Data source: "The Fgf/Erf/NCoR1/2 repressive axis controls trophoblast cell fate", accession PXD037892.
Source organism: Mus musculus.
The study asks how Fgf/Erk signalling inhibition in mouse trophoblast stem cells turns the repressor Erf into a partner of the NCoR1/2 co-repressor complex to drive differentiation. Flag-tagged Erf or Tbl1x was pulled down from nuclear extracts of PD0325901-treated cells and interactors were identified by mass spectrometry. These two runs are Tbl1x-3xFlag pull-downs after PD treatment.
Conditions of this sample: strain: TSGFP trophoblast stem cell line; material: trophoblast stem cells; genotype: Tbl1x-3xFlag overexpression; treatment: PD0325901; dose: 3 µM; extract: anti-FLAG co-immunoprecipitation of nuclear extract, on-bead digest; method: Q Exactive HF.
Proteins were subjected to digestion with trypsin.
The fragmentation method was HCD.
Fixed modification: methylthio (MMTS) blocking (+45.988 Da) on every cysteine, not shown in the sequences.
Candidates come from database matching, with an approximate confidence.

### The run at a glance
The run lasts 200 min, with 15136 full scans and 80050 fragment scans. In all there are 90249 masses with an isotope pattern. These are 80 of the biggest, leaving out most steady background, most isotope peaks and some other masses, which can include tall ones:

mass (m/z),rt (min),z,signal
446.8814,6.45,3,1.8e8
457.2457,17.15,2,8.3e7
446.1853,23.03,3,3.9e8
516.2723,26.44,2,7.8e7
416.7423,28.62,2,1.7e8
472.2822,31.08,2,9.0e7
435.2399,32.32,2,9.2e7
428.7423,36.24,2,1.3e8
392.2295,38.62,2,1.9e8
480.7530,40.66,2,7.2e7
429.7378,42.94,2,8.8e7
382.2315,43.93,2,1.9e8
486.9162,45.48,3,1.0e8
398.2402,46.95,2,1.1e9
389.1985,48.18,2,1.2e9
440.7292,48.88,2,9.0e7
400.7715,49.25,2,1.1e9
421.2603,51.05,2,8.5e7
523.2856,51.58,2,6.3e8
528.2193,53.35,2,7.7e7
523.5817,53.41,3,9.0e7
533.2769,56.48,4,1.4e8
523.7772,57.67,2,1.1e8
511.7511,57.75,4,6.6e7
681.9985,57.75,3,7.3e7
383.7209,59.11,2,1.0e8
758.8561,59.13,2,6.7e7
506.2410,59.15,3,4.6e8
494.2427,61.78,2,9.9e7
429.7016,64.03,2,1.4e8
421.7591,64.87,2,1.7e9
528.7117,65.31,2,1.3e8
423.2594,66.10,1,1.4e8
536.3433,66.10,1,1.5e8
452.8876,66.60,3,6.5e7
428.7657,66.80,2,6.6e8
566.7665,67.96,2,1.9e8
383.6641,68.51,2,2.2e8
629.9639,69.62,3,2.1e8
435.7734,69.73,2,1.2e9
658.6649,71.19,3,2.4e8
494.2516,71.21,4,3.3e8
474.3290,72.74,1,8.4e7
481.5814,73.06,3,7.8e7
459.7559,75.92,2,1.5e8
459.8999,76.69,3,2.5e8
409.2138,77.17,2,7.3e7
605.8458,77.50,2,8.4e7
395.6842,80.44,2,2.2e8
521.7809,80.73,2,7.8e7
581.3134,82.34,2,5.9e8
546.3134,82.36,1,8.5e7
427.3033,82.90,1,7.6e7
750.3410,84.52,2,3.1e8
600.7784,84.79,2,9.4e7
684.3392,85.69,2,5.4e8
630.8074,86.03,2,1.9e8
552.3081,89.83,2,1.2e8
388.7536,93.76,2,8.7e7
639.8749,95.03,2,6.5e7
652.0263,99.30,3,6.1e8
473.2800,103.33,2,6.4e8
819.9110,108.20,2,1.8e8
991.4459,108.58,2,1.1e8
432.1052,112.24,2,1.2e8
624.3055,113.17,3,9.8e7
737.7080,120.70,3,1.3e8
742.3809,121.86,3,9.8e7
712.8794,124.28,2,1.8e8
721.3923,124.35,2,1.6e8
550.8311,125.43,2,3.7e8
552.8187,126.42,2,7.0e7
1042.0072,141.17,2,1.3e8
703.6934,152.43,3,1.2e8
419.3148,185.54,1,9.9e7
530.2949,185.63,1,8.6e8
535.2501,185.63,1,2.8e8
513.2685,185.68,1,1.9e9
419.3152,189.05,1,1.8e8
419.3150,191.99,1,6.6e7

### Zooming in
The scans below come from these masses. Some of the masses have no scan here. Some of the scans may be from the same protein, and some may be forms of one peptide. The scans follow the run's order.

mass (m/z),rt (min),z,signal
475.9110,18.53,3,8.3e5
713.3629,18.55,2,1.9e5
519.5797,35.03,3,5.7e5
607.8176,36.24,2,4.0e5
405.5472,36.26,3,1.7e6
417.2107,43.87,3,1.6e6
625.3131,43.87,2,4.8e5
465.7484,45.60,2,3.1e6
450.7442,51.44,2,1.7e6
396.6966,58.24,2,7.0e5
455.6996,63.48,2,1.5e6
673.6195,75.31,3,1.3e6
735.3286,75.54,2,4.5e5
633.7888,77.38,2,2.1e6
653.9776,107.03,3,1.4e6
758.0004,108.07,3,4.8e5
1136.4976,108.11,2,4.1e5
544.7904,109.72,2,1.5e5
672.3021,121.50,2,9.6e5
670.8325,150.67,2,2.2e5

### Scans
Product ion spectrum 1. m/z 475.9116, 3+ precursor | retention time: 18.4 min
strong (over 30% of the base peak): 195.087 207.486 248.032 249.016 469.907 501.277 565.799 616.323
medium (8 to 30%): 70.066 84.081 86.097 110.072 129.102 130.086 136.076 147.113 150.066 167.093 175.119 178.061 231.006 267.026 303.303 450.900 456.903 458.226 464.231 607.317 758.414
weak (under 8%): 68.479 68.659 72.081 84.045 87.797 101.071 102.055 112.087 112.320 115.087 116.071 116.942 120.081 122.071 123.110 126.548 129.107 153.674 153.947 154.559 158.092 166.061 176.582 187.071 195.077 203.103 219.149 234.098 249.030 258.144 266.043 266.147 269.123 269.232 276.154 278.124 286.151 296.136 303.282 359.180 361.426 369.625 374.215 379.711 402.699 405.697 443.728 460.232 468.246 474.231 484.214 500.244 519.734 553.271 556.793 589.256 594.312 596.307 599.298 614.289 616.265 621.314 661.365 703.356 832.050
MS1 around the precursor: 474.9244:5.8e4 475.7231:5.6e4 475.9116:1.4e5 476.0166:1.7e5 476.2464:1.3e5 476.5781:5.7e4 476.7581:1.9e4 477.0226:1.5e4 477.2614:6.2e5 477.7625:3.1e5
Peak labels: 175.12 = y1 +R, 374.22 = y3 +AQ, 661.37 = y6 +SSL, 758.41 = y7 +P, 379.71 = y7^2, 501.28 = y9^2 +SR, 565.80 = y10^2 +E, 616.32 = y11^2 +T, 456.90 = y12^3 +H, 195.09 = b2 +GH, 296.14 = b3 +T, 158.09 = y1-NH3, 286.15 = y2-NH3, 556.79 = y10-H2O^2, 607.32 = y11-H2O^2, 278.12 = b3-H2O, 553.27 = b11-H2O^2, 167.09 = a2, 469.91 = p-H2O^3, 474.23 = internal-TESR, 70.07 = immonium P, 84.05 = immonium E-H2O, 86.10 = immonium L/I, 101.07 = immonium Q, 102.06 = immonium E, 110.07 = immonium H, 112.09 = immonium R-NH3
Proposed sequence: GHTESRPSSLAQR
Probability correct: 99%
Could also be: none
Protein: 182 kDa tankyrase-1-binding protein (Tnks1bp1, P58871)

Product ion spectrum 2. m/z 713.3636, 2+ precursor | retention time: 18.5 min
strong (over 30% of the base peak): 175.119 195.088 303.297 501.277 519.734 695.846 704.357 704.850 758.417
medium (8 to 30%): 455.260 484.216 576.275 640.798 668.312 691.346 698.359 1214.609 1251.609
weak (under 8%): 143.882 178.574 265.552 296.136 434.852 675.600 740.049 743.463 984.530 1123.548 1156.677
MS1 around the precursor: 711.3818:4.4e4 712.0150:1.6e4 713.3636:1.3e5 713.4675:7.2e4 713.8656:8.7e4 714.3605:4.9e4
The same neutral mass as scan 1, at another charge and at about the same time. The peaks in common include scan 1's b2, b3, y1, y7 and y9^2.
Peak labels: 175.12 = y1 +R, 758.42 = y7, 501.28 = y9^2 +SR, 195.09 = b2 +GH, 296.14 = b3 +T, 668.31 = b6 +ESR, 1123.55 = b11, 1251.61 = b12 +Q, 984.53 = y9-NH3, 1214.61 = y11-NH3, 704.36 = p-H2O^2, 704.85 = p-NH3^2
Proposed sequence: GHTESRPSSLAQR
Probability correct: 99%
Could also be: none
Protein: 182 kDa tankyrase-1-binding protein (Tnks1bp1, P58871)

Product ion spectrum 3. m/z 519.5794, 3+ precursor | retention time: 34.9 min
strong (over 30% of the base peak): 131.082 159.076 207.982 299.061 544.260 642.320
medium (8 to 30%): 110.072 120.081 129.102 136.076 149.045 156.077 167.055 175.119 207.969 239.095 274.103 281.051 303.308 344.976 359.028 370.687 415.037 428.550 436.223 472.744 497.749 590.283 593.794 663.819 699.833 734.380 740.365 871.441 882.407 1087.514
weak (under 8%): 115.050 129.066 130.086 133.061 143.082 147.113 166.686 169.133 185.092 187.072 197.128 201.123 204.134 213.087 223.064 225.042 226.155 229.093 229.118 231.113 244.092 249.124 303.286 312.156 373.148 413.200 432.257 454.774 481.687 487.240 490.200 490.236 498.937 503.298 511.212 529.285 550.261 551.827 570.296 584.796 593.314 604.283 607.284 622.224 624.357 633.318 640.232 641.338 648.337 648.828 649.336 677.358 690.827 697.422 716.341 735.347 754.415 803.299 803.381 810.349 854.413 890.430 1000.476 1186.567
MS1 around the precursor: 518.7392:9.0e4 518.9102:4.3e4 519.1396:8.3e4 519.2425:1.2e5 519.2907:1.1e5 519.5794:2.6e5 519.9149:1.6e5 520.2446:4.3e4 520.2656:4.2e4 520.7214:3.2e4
Peak labels: 175.12 = y1 +R, 432.26 = y4 +SAV, 677.36 = y7 +GST, 734.38 = y8 +G, 871.44 = y9 +H, 436.22 = y9^2, 1000.48 = y10 +E, 1087.51 = y11 +S, 544.26 = y11^2, 593.79 = y12^2 +V, 642.32 = y13^2 +P, 428.55 = y13^3, 699.83 = y14^2 +D, 735.35 = y15^2 +A, 159.08 = b2 +SA, 274.10 = b3 +D, 854.41 = y9-NH3, 633.32 = y13-H2O^2, 690.83 = y14-H2O^2, 131.08 = a2, 115.05 = internal-GG, 169.13 = internal-PV-CO, 185.09 = internal-DP-CO, 187.07 = internal-AD, 197.13 = internal-PV, 213.09 = internal-DP, 312.16 = internal-DPV, 413.20 = internal-PVSE, 550.26 = internal-PVSEH, 607.28 = internal-PVSEHG, 110.07 = immonium H
Proposed sequence: SADPVSEHGGSTSAVR
Probability correct: 99%
Could also be: none
Protein: 182 kDa tankyrase-1-binding protein (Tnks1bp1, P58871)

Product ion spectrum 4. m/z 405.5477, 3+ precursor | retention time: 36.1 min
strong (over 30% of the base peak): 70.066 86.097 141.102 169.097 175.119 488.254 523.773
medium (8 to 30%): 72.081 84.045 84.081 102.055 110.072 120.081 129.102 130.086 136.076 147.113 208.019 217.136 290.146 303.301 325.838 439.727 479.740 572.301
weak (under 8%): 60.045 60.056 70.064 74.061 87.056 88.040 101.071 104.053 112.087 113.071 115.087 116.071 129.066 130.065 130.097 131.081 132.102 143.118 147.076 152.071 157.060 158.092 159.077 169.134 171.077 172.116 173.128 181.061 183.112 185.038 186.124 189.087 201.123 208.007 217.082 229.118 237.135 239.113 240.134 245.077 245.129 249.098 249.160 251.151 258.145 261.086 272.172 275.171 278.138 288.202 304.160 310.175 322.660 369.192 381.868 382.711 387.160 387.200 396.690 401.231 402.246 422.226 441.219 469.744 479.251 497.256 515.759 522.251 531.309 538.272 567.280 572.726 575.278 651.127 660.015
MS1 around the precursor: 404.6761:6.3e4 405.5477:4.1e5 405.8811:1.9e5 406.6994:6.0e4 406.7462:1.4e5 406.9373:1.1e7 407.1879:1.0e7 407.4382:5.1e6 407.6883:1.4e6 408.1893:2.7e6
Peak labels: 175.12 = y1 +R, 304.16 = y2 +E, 575.28 = y5 +PSS, 439.73 = y7^2 +FR, 488.25 = y8^2 +P, 325.84 = y8^3, 523.77 = y9^2 +A, 572.30 = y10^2 +P, 381.87 = y10^3, 169.10 = b2 +AP, 240.13 = b3 +A, 158.09 = y1-NH3, 479.25 = y8-H2O^2, 479.74 = y8-NH3^2, 141.10 = a2, 189.09 = internal-SE-CO, 217.08 = internal-SE, 245.13 = internal-PF, 401.23 = internal-PFR, 60.05 = immonium S, 70.07 = immonium P, 84.05 = immonium E-H2O, 102.06 = immonium E, 112.09 = immonium R-NH3, 120.08 = immonium F
Proposed sequence: APAPFRPSSER
Probability correct: 99%
Could also be: none
Protein: 182 kDa tankyrase-1-binding protein (Tnks1bp1, P58871)

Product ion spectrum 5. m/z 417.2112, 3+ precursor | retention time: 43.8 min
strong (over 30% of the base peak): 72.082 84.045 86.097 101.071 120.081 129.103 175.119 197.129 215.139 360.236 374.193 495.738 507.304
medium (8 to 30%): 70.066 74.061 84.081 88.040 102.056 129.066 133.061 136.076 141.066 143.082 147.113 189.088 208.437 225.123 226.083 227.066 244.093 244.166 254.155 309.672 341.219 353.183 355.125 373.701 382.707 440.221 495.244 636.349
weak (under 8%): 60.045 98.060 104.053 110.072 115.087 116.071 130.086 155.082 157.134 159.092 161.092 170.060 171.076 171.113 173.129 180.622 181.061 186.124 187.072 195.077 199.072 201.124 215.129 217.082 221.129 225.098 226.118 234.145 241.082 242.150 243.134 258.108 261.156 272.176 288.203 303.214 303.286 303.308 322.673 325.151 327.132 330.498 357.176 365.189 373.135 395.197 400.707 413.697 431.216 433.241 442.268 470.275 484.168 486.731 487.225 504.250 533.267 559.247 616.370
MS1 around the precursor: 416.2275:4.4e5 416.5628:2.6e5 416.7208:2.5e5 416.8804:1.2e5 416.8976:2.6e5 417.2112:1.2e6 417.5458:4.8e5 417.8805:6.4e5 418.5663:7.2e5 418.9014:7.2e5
Peak labels: 175.12 = y1 +R, 303.21 = y2 +K, 360.24 = y3 +G, 180.62 = y3^2, 507.30 = y4 +F, 254.16 = y4^2, 636.35 = y5 +E, 382.71 = y6^2 +Q, 440.22 = y7^2 +D, 504.25 = y8^2 +Q, 243.13 = b2 +EL, 309.67 = y5-H2O^2, 373.70 = y6-H2O^2, 374.19 = y6-NH3^2, 431.22 = y7-H2O^2, 495.24 = y8-H2O^2, 495.74 = y8-NH3^2, 225.12 = b2-H2O, 353.18 = b3-H2O, 102.06 = a1, 215.14 = a2, 186.12 = internal-GK, 242.15 = internal-LQ, 244.09 = internal-QD, 258.11 = internal-QE, 355.13 = internal-DQE-H2O, 357.18 = internal-LQD, 373.14 = internal-DQE, 84.05 = immonium E-H2O, 84.08 = immonium K-NH3, 86.10 = immonium L/I, 88.04 = immonium D, 101.07 = immonium Q, 120.08 = immonium F
Proposed sequence: ELQDQEFGKR
Probability correct: 99%
Could also be: none
Protein: 182 kDa tankyrase-1-binding protein (Tnks1bp1, P58871)

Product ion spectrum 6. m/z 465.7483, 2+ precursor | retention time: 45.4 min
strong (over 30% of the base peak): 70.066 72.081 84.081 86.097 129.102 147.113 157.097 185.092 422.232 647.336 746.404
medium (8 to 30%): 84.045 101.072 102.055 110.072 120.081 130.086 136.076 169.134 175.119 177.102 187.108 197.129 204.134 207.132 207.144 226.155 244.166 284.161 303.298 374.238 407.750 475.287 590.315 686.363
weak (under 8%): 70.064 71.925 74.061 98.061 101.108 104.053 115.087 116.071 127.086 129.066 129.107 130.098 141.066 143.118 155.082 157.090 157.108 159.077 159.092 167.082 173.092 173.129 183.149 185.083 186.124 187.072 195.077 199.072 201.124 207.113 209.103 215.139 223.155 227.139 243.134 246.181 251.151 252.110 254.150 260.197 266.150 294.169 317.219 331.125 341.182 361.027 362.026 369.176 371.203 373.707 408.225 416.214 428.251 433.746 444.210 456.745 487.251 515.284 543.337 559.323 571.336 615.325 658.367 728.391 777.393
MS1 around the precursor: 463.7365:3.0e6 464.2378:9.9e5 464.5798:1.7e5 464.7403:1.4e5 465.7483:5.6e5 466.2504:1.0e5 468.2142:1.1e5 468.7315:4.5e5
Peak labels: 147.11 = y1 +K, 204.13 = y2 +G, 317.22 = y3 +L, 374.24 = y4 +G, 475.29 = y5 +T, 590.32 = y6 +D, 647.34 = y7 +G, 746.40 = y8 +V, 373.71 = y8^2, 422.23 = y9^2 +P, 185.09 = b2 +SP, 284.16 = b3 +V, 341.18 = b4 +G, 129.10 = y1-H2O, 130.09 = y1-NH3, 186.12 = y2-H2O, 187.11 = y2-NH3, 728.39 = y8-H2O, 167.08 = b2-H2O, 266.15 = b3-H2O, 157.10 = a2, 456.75 = p-H2O^2, 141.07 = internal-TG-H2O, 159.08 = internal-TG, 169.13 = internal-PV-CO, 197.13 = internal-PV, 254.15 = internal-PVG, 331.13 = internal-GDTG, 369.18 = internal-PVGD, 70.07 = immonium P, 72.08 = immonium V, 74.06 = immonium T, 84.08 = immonium K-NH3, 86.10 = immonium L/I, 101.11 = immonium K
Proposed sequence: SPVGDTGLGK
Probability correct: 99%
Could also be: none
Protein: 182 kDa tankyrase-1-binding protein (Tnks1bp1, P58871)

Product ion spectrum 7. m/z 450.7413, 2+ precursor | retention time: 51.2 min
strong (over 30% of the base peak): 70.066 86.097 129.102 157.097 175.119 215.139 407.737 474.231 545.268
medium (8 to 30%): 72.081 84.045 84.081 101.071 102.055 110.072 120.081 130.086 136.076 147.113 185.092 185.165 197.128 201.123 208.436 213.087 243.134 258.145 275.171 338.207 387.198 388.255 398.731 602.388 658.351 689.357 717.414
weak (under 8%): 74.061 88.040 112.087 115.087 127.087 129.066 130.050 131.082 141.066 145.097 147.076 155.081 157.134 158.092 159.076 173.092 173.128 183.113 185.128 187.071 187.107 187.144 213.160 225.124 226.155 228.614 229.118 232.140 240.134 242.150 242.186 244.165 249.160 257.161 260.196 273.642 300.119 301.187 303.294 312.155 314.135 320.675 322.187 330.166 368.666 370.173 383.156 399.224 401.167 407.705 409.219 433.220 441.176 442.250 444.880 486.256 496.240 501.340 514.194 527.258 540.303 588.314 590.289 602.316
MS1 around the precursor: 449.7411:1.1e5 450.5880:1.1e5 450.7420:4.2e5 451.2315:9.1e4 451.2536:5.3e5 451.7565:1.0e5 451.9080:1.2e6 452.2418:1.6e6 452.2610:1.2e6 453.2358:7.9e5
Peak labels: 175.12 = y1 +R, 387.20 = y3 +PD, 474.23 = y4 +S, 545.27 = y5 +A, 658.35 = y6 +L, 243.13 = b2 +EI, 158.09 = y1-NH3, 370.17 = y3-NH3, 228.61 = y4-H2O^2, 527.26 = y5-H2O, 320.68 = y6-H2O^2, 225.12 = b2-H2O, 338.21 = b3-H2O, 102.06 = a1, 215.14 = a2, 70.07 = immonium P, 84.05 = immonium E-H2O, 86.10 = immonium L/I, 88.04 = immonium D, 112.09 = immonium R-NH3
Proposed sequence: EILASPDR
Probability correct: 99%
Could also be: none
Protein: 182 kDa tankyrase-1-binding protein (Tnks1bp1, P58871)
Likely co-fragmented peptide: SPDTILQK (2+, m/z 451.25): 147.11 = y1, 185.09 = b2, 275.17 = y2, 300.12 = b3, 388.26 = y3, 401.17 = b4, 501.34 = y4, 602.39 = y5, 717.41 = y6

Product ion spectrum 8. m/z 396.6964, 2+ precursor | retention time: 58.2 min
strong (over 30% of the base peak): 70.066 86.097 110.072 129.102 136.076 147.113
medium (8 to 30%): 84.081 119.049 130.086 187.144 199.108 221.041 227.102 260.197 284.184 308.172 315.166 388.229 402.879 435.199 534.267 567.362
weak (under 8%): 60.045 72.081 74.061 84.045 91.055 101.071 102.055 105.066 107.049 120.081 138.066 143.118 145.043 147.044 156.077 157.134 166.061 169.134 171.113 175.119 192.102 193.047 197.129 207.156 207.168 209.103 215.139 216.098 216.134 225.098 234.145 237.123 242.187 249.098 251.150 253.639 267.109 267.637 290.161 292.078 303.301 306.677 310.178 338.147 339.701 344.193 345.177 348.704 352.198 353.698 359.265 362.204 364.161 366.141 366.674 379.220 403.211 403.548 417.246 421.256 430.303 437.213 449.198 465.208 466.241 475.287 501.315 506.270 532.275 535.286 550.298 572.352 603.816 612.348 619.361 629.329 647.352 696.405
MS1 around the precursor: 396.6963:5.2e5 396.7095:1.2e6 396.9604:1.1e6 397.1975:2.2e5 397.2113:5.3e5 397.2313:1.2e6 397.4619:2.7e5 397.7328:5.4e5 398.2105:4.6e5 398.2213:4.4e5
Peak labels: 175.12 = y1 +R, 388.23 = y4 +GGV, 501.32 = y5 +L, 572.35 = y6 +A, 221.04 = b2 +CA, 292.08 = b3 +A, 193.05 = a2, 72.08 = immonium V, 86.10 = immonium L/I
Proposed sequence: CAALGGVR
Probability correct: 90%
Could also be: none
Protein: 182 kDa tankyrase-1-binding protein (Tnks1bp1, P58871)

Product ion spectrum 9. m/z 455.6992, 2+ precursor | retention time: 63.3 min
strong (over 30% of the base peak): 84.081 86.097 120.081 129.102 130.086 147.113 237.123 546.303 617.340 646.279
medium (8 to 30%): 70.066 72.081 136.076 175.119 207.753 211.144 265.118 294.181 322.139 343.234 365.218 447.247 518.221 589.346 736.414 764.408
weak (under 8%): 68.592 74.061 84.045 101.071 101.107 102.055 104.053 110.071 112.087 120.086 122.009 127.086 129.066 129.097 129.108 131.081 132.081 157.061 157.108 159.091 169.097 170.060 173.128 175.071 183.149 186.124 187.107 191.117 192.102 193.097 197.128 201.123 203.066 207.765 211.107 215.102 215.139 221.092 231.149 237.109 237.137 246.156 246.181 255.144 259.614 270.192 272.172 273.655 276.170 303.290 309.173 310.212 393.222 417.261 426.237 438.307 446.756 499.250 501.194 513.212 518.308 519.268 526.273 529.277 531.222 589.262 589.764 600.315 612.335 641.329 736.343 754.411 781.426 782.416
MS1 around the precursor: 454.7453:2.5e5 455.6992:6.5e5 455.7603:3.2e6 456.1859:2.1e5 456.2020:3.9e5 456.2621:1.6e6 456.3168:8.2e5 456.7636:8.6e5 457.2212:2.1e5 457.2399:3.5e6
Peak labels: 175.12 = y1 +R, 272.17 = y2 +P, 518.22 = y4 +PC, 259.61 = y4^2, 589.26 = y5 +A, 646.28 = y6 +G, 265.12 = b2 +TY, 322.14 = b3 +G, 157.11 = y1-H2O, 255.14 = y2-NH3, 501.19 = y4-NH3, 74.06 = a1, 237.12 = a2, 70.07 = immonium P, 112.09 = immonium R-NH3, 136.08 = immonium Y
Proposed sequence: TYGAPCPR
Probability correct: 95%
Could also be: none
Protein: 182 kDa tankyrase-1-binding protein (Tnks1bp1, P58871)
Likely co-fragmented peptide: RIFEAFK (2+, m/z 455.76): 147.11 = y1, 270.19 = b2, 294.18 = y2, 365.22 = y3, 417.26 = b3, 546.30 = b4, 617.34 = b5, 641.33 = y5, 754.41 = y6, 764.41 = b6

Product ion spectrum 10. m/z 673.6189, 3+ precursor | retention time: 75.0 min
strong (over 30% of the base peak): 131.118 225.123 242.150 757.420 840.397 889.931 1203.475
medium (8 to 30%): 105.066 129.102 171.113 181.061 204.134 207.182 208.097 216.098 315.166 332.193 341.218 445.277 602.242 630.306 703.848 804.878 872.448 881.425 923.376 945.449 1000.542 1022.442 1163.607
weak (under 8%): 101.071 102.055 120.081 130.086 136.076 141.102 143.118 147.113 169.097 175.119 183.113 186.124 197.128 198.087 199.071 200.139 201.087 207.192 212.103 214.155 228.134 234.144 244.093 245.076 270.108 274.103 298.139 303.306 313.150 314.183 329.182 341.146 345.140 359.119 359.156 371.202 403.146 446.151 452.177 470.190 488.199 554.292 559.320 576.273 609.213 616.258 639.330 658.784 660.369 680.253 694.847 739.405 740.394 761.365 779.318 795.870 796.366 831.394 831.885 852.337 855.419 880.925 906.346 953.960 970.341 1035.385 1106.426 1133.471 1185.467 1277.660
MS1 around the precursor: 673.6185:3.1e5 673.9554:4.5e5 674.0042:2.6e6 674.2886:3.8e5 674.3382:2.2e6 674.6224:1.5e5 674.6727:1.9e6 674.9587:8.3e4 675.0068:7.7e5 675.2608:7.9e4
Peak labels: 147.11 = y1 +K, 234.14 = y2 +S, 371.20 = y3 +H, 906.35 = y7, 1035.39 = y8 +E, 1106.43 = y9 +A, 1203.48 = y10 +P, 602.24 = y10^2, 658.78 = y11^2 +I, 216.10 = b2 +SQ, 345.14 = b3 +E, 129.10 = y1-H2O, 130.09 = y1-NH3, 1185.47 = y10-H2O, 198.09 = b2-H2O, 199.07 = b2-NH3, 101.07 = immonium Q, 102.06 = immonium E
Proposed sequence: SQEGTAEIPAECQEEHSK
Probability correct: 90%
Could also be: none
Protein: 182 kDa tankyrase-1-binding protein (Tnks1bp1, P58871)

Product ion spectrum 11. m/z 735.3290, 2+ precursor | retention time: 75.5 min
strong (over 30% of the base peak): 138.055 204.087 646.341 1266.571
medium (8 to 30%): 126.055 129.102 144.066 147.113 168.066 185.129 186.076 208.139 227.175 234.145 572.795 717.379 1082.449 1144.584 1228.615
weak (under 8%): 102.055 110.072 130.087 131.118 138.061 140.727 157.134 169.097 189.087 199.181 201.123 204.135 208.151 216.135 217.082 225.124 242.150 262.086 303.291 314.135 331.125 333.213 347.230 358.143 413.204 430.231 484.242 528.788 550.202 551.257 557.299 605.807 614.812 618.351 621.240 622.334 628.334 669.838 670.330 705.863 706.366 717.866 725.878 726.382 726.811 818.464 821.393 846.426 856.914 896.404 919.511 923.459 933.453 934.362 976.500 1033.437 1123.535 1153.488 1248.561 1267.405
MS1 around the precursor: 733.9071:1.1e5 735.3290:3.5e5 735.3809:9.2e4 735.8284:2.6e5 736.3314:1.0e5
Peak labels: 147.11 = y1 +K, 234.15 = y2 +S, 333.21 = y3 +V, 646.34 = y6 +PTD, 717.38 = y7 +A, 846.43 = y8 +E, 933.45 = y9 +S, 1082.45 = y10 +C, 1153.49 = y11 +A, 185.13 = b2 +LA, 550.20 = b5 +CSE, 621.24 = b6 +A, 934.36 = b9 +PTD, 1033.44 = b10 +V, 129.10 = y1-H2O, 130.09 = y1-NH3, 216.14 = y2-H2O, 430.23 = y4-H2O, 628.33 = y6-H2O, 157.13 = a2, 138.06 = HexNAc fragment oxonium, 144.07 = HexNAc fragment oxonium, 168.07 = HexNAc-2H2O oxonium, 186.08 = HexNAc-H2O oxonium, 204.09 = HexNAc oxonium, 1266.57 = Y0, 169.10 = internal-AP, 189.09 = internal-SE-CO, 217.08 = internal-SE, 314.14 = internal-PTD, 413.20 = internal-PTDV, 102.06 = immonium E
Proposed sequence: LACSEAPTDVSK, carrying O-linked sugar of composition HexNAc1 (+203.079 Da) at an undetermined site
Probability correct: 90%
Could also be: none
Protein: 182 kDa tankyrase-1-binding protein (Tnks1bp1, P58871)

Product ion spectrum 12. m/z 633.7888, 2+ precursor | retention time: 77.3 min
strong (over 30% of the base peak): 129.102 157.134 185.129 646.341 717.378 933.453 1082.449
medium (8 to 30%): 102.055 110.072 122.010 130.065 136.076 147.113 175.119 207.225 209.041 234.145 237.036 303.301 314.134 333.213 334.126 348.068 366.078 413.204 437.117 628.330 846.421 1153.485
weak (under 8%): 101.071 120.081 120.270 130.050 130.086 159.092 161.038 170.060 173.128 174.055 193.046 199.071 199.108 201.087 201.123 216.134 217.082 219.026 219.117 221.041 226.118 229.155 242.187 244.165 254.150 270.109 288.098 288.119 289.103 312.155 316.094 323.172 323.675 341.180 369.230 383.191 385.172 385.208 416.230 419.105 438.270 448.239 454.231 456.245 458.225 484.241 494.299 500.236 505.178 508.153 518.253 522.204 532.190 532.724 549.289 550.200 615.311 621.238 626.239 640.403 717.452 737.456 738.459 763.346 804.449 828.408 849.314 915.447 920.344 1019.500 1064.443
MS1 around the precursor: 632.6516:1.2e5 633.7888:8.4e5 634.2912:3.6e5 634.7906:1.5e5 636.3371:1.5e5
Peak labels: 147.11 = y1 +K, 234.15 = y2 +S, 333.21 = y3 +V, 448.24 = y4 +D, 549.29 = y5 +T, 646.34 = y6 +P, 323.68 = y6^2, 717.38 = y7 +A, 846.42 = y8 +E, 933.45 = y9 +S, 1082.45 = y10 +C, 1153.49 = y11 +A, 185.13 = b2 +LA, 334.13 = b3 +C, 550.20 = b5 +SE, 621.24 = b6 +A, 129.10 = y1-H2O, 130.09 = y1-NH3, 216.13 = y2-H2O, 628.33 = y6-H2O, 828.41 = y8-H2O, 915.45 = y9-H2O, 458.23 = y9-H2O^2, 1064.44 = y10-H2O, 532.72 = y10-H2O^2, 532.19 = b5-H2O, 157.13 = a2, 522.20 = a5, 193.05 = internal-AC-CO, 199.07 = internal-SE-H2O, 199.11 = internal-PT, 201.09 = internal-EA, 209.04 = internal-CS-CO, 217.08 = internal-SE, 219.03 = internal-CS-H2O, 221.04 = internal-AC, 237.04 = internal-CS, 270.11 = internal-SEA-H2O, 288.12 = internal-SEA, 314.13 = internal-PTD, 348.07 = internal-CSE-H2O, 366.08 = internal-CSE, 385.17 = internal-SEAP, 413.20 = internal-PTDV, 437.12 = internal-ACSE, 500.24 = internal-PTDVS, 102.06 = immonium E
Proposed sequence: LACSEAPTDVSK
Probability correct: 99%
Could also be: none
Protein: 182 kDa tankyrase-1-binding protein (Tnks1bp1, P58871)

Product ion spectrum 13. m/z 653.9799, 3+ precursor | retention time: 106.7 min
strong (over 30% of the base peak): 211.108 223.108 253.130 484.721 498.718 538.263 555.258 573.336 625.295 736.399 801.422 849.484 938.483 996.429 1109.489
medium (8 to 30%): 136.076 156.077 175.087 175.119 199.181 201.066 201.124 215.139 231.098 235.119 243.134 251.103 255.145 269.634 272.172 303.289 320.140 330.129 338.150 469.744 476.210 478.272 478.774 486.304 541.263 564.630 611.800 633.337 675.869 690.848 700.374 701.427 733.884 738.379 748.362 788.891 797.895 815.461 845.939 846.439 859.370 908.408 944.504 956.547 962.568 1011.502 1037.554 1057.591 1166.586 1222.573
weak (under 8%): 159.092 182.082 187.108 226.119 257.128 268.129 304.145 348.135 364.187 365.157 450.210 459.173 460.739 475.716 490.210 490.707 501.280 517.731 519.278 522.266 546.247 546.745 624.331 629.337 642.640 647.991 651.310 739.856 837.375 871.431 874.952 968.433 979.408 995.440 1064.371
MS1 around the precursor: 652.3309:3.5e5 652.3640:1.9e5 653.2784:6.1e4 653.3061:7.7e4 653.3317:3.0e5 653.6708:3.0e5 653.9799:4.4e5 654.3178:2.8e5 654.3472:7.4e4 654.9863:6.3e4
Peak labels: 156.08 = y1 +H, 253.13 = y2 +P, 538.26 = y5 +PST, 269.63 = y5^2, 625.30 = y6 +S, 738.38 = y7 +L, 522.27 = b5, 651.31 = b6 +E, 837.38 = b8 +EG, 908.41 = b9 +A, 995.44 = b10 +S, 1109.49 = b12 +GG, 1222.57 = b13 +L, 235.12 = y2-H2O, 304.15 = y6-H2O^2, 517.73 = b11-H2O^2, 546.25 = b12-H2O^2, 187.11 = a2, 546.75 = b12-H2O^2 M+1
Proposed sequence: DVGHLEEGASGGLLSPSTPH
Probability correct: 90%
Could also be: none
Protein: 182 kDa tankyrase-1-binding protein (Tnks1bp1, P58871)

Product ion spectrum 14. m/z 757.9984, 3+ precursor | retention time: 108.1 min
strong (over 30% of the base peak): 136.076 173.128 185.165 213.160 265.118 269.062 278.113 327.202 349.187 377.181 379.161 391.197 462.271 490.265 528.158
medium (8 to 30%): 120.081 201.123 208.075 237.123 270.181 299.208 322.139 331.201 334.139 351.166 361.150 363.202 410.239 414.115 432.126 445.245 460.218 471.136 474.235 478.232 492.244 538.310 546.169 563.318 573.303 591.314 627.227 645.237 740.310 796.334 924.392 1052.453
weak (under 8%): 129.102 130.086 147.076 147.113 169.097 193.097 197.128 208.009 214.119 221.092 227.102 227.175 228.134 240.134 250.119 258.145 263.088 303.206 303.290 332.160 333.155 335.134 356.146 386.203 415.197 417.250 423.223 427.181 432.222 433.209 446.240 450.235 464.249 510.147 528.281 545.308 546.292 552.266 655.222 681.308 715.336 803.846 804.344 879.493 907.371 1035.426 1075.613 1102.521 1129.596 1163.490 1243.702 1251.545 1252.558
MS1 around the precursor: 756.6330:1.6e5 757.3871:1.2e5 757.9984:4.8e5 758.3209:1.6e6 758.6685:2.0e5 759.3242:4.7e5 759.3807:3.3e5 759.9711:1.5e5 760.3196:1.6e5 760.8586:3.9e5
Peak labels: 147.11 = y1 +K, 423.22 = y3 +FE, 552.27 = y4 +E, 681.31 = y5 +E, 796.33 = y6 +D, 924.39 = y7 +Q, 1052.45 = y8 +Q, 1251.55 = y10 +AQ, 803.85 = y13^2 +PEE, 201.12 = b2 +SL, 129.10 = y1-H2O, 130.09 = y1-NH3, 258.15 = y2-H2O, 907.37 = y7-NH3, 1035.43 = y8-NH3, 1163.49 = y9-NH3, 173.13 = a2, 120.08 = immonium F, 804.34 = y13^2 M+1, 1252.56 = y10 M+1
Proposed sequence: SLSSGFSPEEAQQQDEEFEK
Probability correct: 90%
Could also be: none
Protein: 182 kDa tankyrase-1-binding protein (Tnks1bp1, P58871)

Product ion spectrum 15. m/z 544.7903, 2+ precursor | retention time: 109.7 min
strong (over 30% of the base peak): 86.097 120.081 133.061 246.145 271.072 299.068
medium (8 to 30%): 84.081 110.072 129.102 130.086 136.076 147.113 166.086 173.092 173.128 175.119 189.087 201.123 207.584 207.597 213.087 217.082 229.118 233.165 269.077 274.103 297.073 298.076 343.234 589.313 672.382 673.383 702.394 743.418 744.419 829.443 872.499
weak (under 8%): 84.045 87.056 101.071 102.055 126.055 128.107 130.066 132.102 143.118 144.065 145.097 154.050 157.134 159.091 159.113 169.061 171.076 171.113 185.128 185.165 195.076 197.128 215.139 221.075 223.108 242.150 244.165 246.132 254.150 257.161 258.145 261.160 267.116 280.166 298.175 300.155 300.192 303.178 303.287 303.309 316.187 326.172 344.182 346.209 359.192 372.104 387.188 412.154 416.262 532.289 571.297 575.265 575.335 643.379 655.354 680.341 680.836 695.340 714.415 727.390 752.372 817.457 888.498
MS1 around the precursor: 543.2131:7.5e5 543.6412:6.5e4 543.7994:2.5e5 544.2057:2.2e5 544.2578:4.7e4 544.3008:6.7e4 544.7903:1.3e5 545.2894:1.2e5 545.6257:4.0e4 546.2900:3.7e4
Peak labels: 147.11 = y1 +K, 346.21 = y3 +AQ, 532.29 = y4 +W, 589.31 = y5 +G, 702.39 = y6 +L, 872.50 = y8 +GL, 217.08 = b2 +SE, 274.10 = b3 +G, 387.19 = b4 +L, 129.10 = y1-H2O, 130.09 = y1-NH3, 257.16 = y2-H2O, 258.15 = y2-NH3, 189.09 = a2, 359.19 = a4, 300.16 = internal-EGL, 84.05 = immonium E-H2O, 84.08 = immonium K-NH3, 86.10 = immonium L/I, 101.07 = immonium Q, 102.06 = immonium E, 159.09 = immonium W
Proposed sequence: SEGLLGWAQK
Probability correct: 95%
Could also be: none
Protein: 182 kDa tankyrase-1-binding protein (Tnks1bp1, P58871)

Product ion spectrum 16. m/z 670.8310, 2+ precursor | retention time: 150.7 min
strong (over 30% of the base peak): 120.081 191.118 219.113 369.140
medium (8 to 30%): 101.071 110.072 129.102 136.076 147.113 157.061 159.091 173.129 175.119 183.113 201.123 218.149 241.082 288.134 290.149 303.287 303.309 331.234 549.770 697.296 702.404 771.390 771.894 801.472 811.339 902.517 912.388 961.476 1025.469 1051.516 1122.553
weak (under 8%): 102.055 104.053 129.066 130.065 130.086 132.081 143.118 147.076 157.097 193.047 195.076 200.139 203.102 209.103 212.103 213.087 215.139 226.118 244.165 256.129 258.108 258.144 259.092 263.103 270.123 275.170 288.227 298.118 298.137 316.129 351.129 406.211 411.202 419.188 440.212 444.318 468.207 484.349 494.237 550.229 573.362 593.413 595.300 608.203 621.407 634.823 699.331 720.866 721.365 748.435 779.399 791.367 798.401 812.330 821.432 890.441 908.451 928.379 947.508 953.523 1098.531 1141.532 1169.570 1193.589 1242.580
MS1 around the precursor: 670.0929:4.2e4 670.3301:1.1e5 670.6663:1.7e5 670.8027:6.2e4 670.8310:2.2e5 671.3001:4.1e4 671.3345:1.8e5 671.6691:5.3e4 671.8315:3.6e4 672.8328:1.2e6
Peak labels: 147.11 = y1 +K, 218.15 = y2 +A, 331.23 = y3 +L, 444.32 = y4 +I, 573.36 = y5 +E, 702.40 = y6 +E, 801.47 = y7 +V, 902.52 = y8 +T, 1051.52 = y9 +C, 1122.55 = y10 +A, 1193.59 = y11 +A, 219.11 = b2 +FA, 290.15 = b3 +A, 129.10 = y1-H2O, 130.09 = y1-NH3, 200.14 = y2-H2O, 201.12 = y2-NH3, 191.12 = a2, 241.08 = internal-EE-H2O, 259.09 = internal-EE, 102.06 = immonium E, 120.08 = immonium F
Proposed sequence: FAACTVEEILAK
Probability correct: 99%
Could also be: none
Protein: 182 kDa tankyrase-1-binding protein (Tnks1bp1, P58871)

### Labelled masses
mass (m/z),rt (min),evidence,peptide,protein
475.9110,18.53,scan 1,GHTESRPSSLAQR,Tnks1bp1
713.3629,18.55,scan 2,GHTESRPSSLAQR,Tnks1bp1
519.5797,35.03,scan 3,SADPVSEHGGSTSAVR,Tnks1bp1
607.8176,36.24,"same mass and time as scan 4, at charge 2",APAPFRPSSER,Tnks1bp1
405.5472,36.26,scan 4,APAPFRPSSER,Tnks1bp1
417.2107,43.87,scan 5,ELQDQEFGKR,Tnks1bp1
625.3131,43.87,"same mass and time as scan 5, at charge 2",ELQDQEFGKR,Tnks1bp1
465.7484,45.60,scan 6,SPVGDTGLGK,Tnks1bp1
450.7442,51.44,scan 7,EILASPDR,Tnks1bp1
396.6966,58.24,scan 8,CAALGGVR,Tnks1bp1
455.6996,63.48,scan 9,TYGAPCPR,Tnks1bp1
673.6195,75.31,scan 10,SQEGTAEIPAECQEEHSK,Tnks1bp1
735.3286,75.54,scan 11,LACSEAPTDVSK + O-linked sugar of composition HexNAc1 (+203.079 Da) (site open),Tnks1bp1
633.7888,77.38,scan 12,LACSEAPTDVSK,Tnks1bp1
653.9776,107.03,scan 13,DVGHLEEGASGGLLSPSTPH,Tnks1bp1
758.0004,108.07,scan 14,SLSSGFSPEEAQQQDEEFEK,Tnks1bp1
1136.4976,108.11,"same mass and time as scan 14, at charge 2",SLSSGFSPEEAQQQDEEFEK,Tnks1bp1
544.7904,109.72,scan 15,SEGLLGWAQK,Tnks1bp1
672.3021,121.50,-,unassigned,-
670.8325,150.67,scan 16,FAACTVEEILAK,Tnks1bp1

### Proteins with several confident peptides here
- Scans 1, 2, 3, 4, 5, 6, 7, 8, 9, 10, 11, 12, 13, 14, 15 and 16: 14 peptides of 182 kDa tankyrase-1-binding protein (Tnks1bp1, P58871). These scans cover residues 136-143, 145-167, 174-181, 201-208, 220-237, 257-268, 274-289, 414-426, 718-727, 763-772, 855-864, 974-993 and 1008-1027 of its 1720 residues.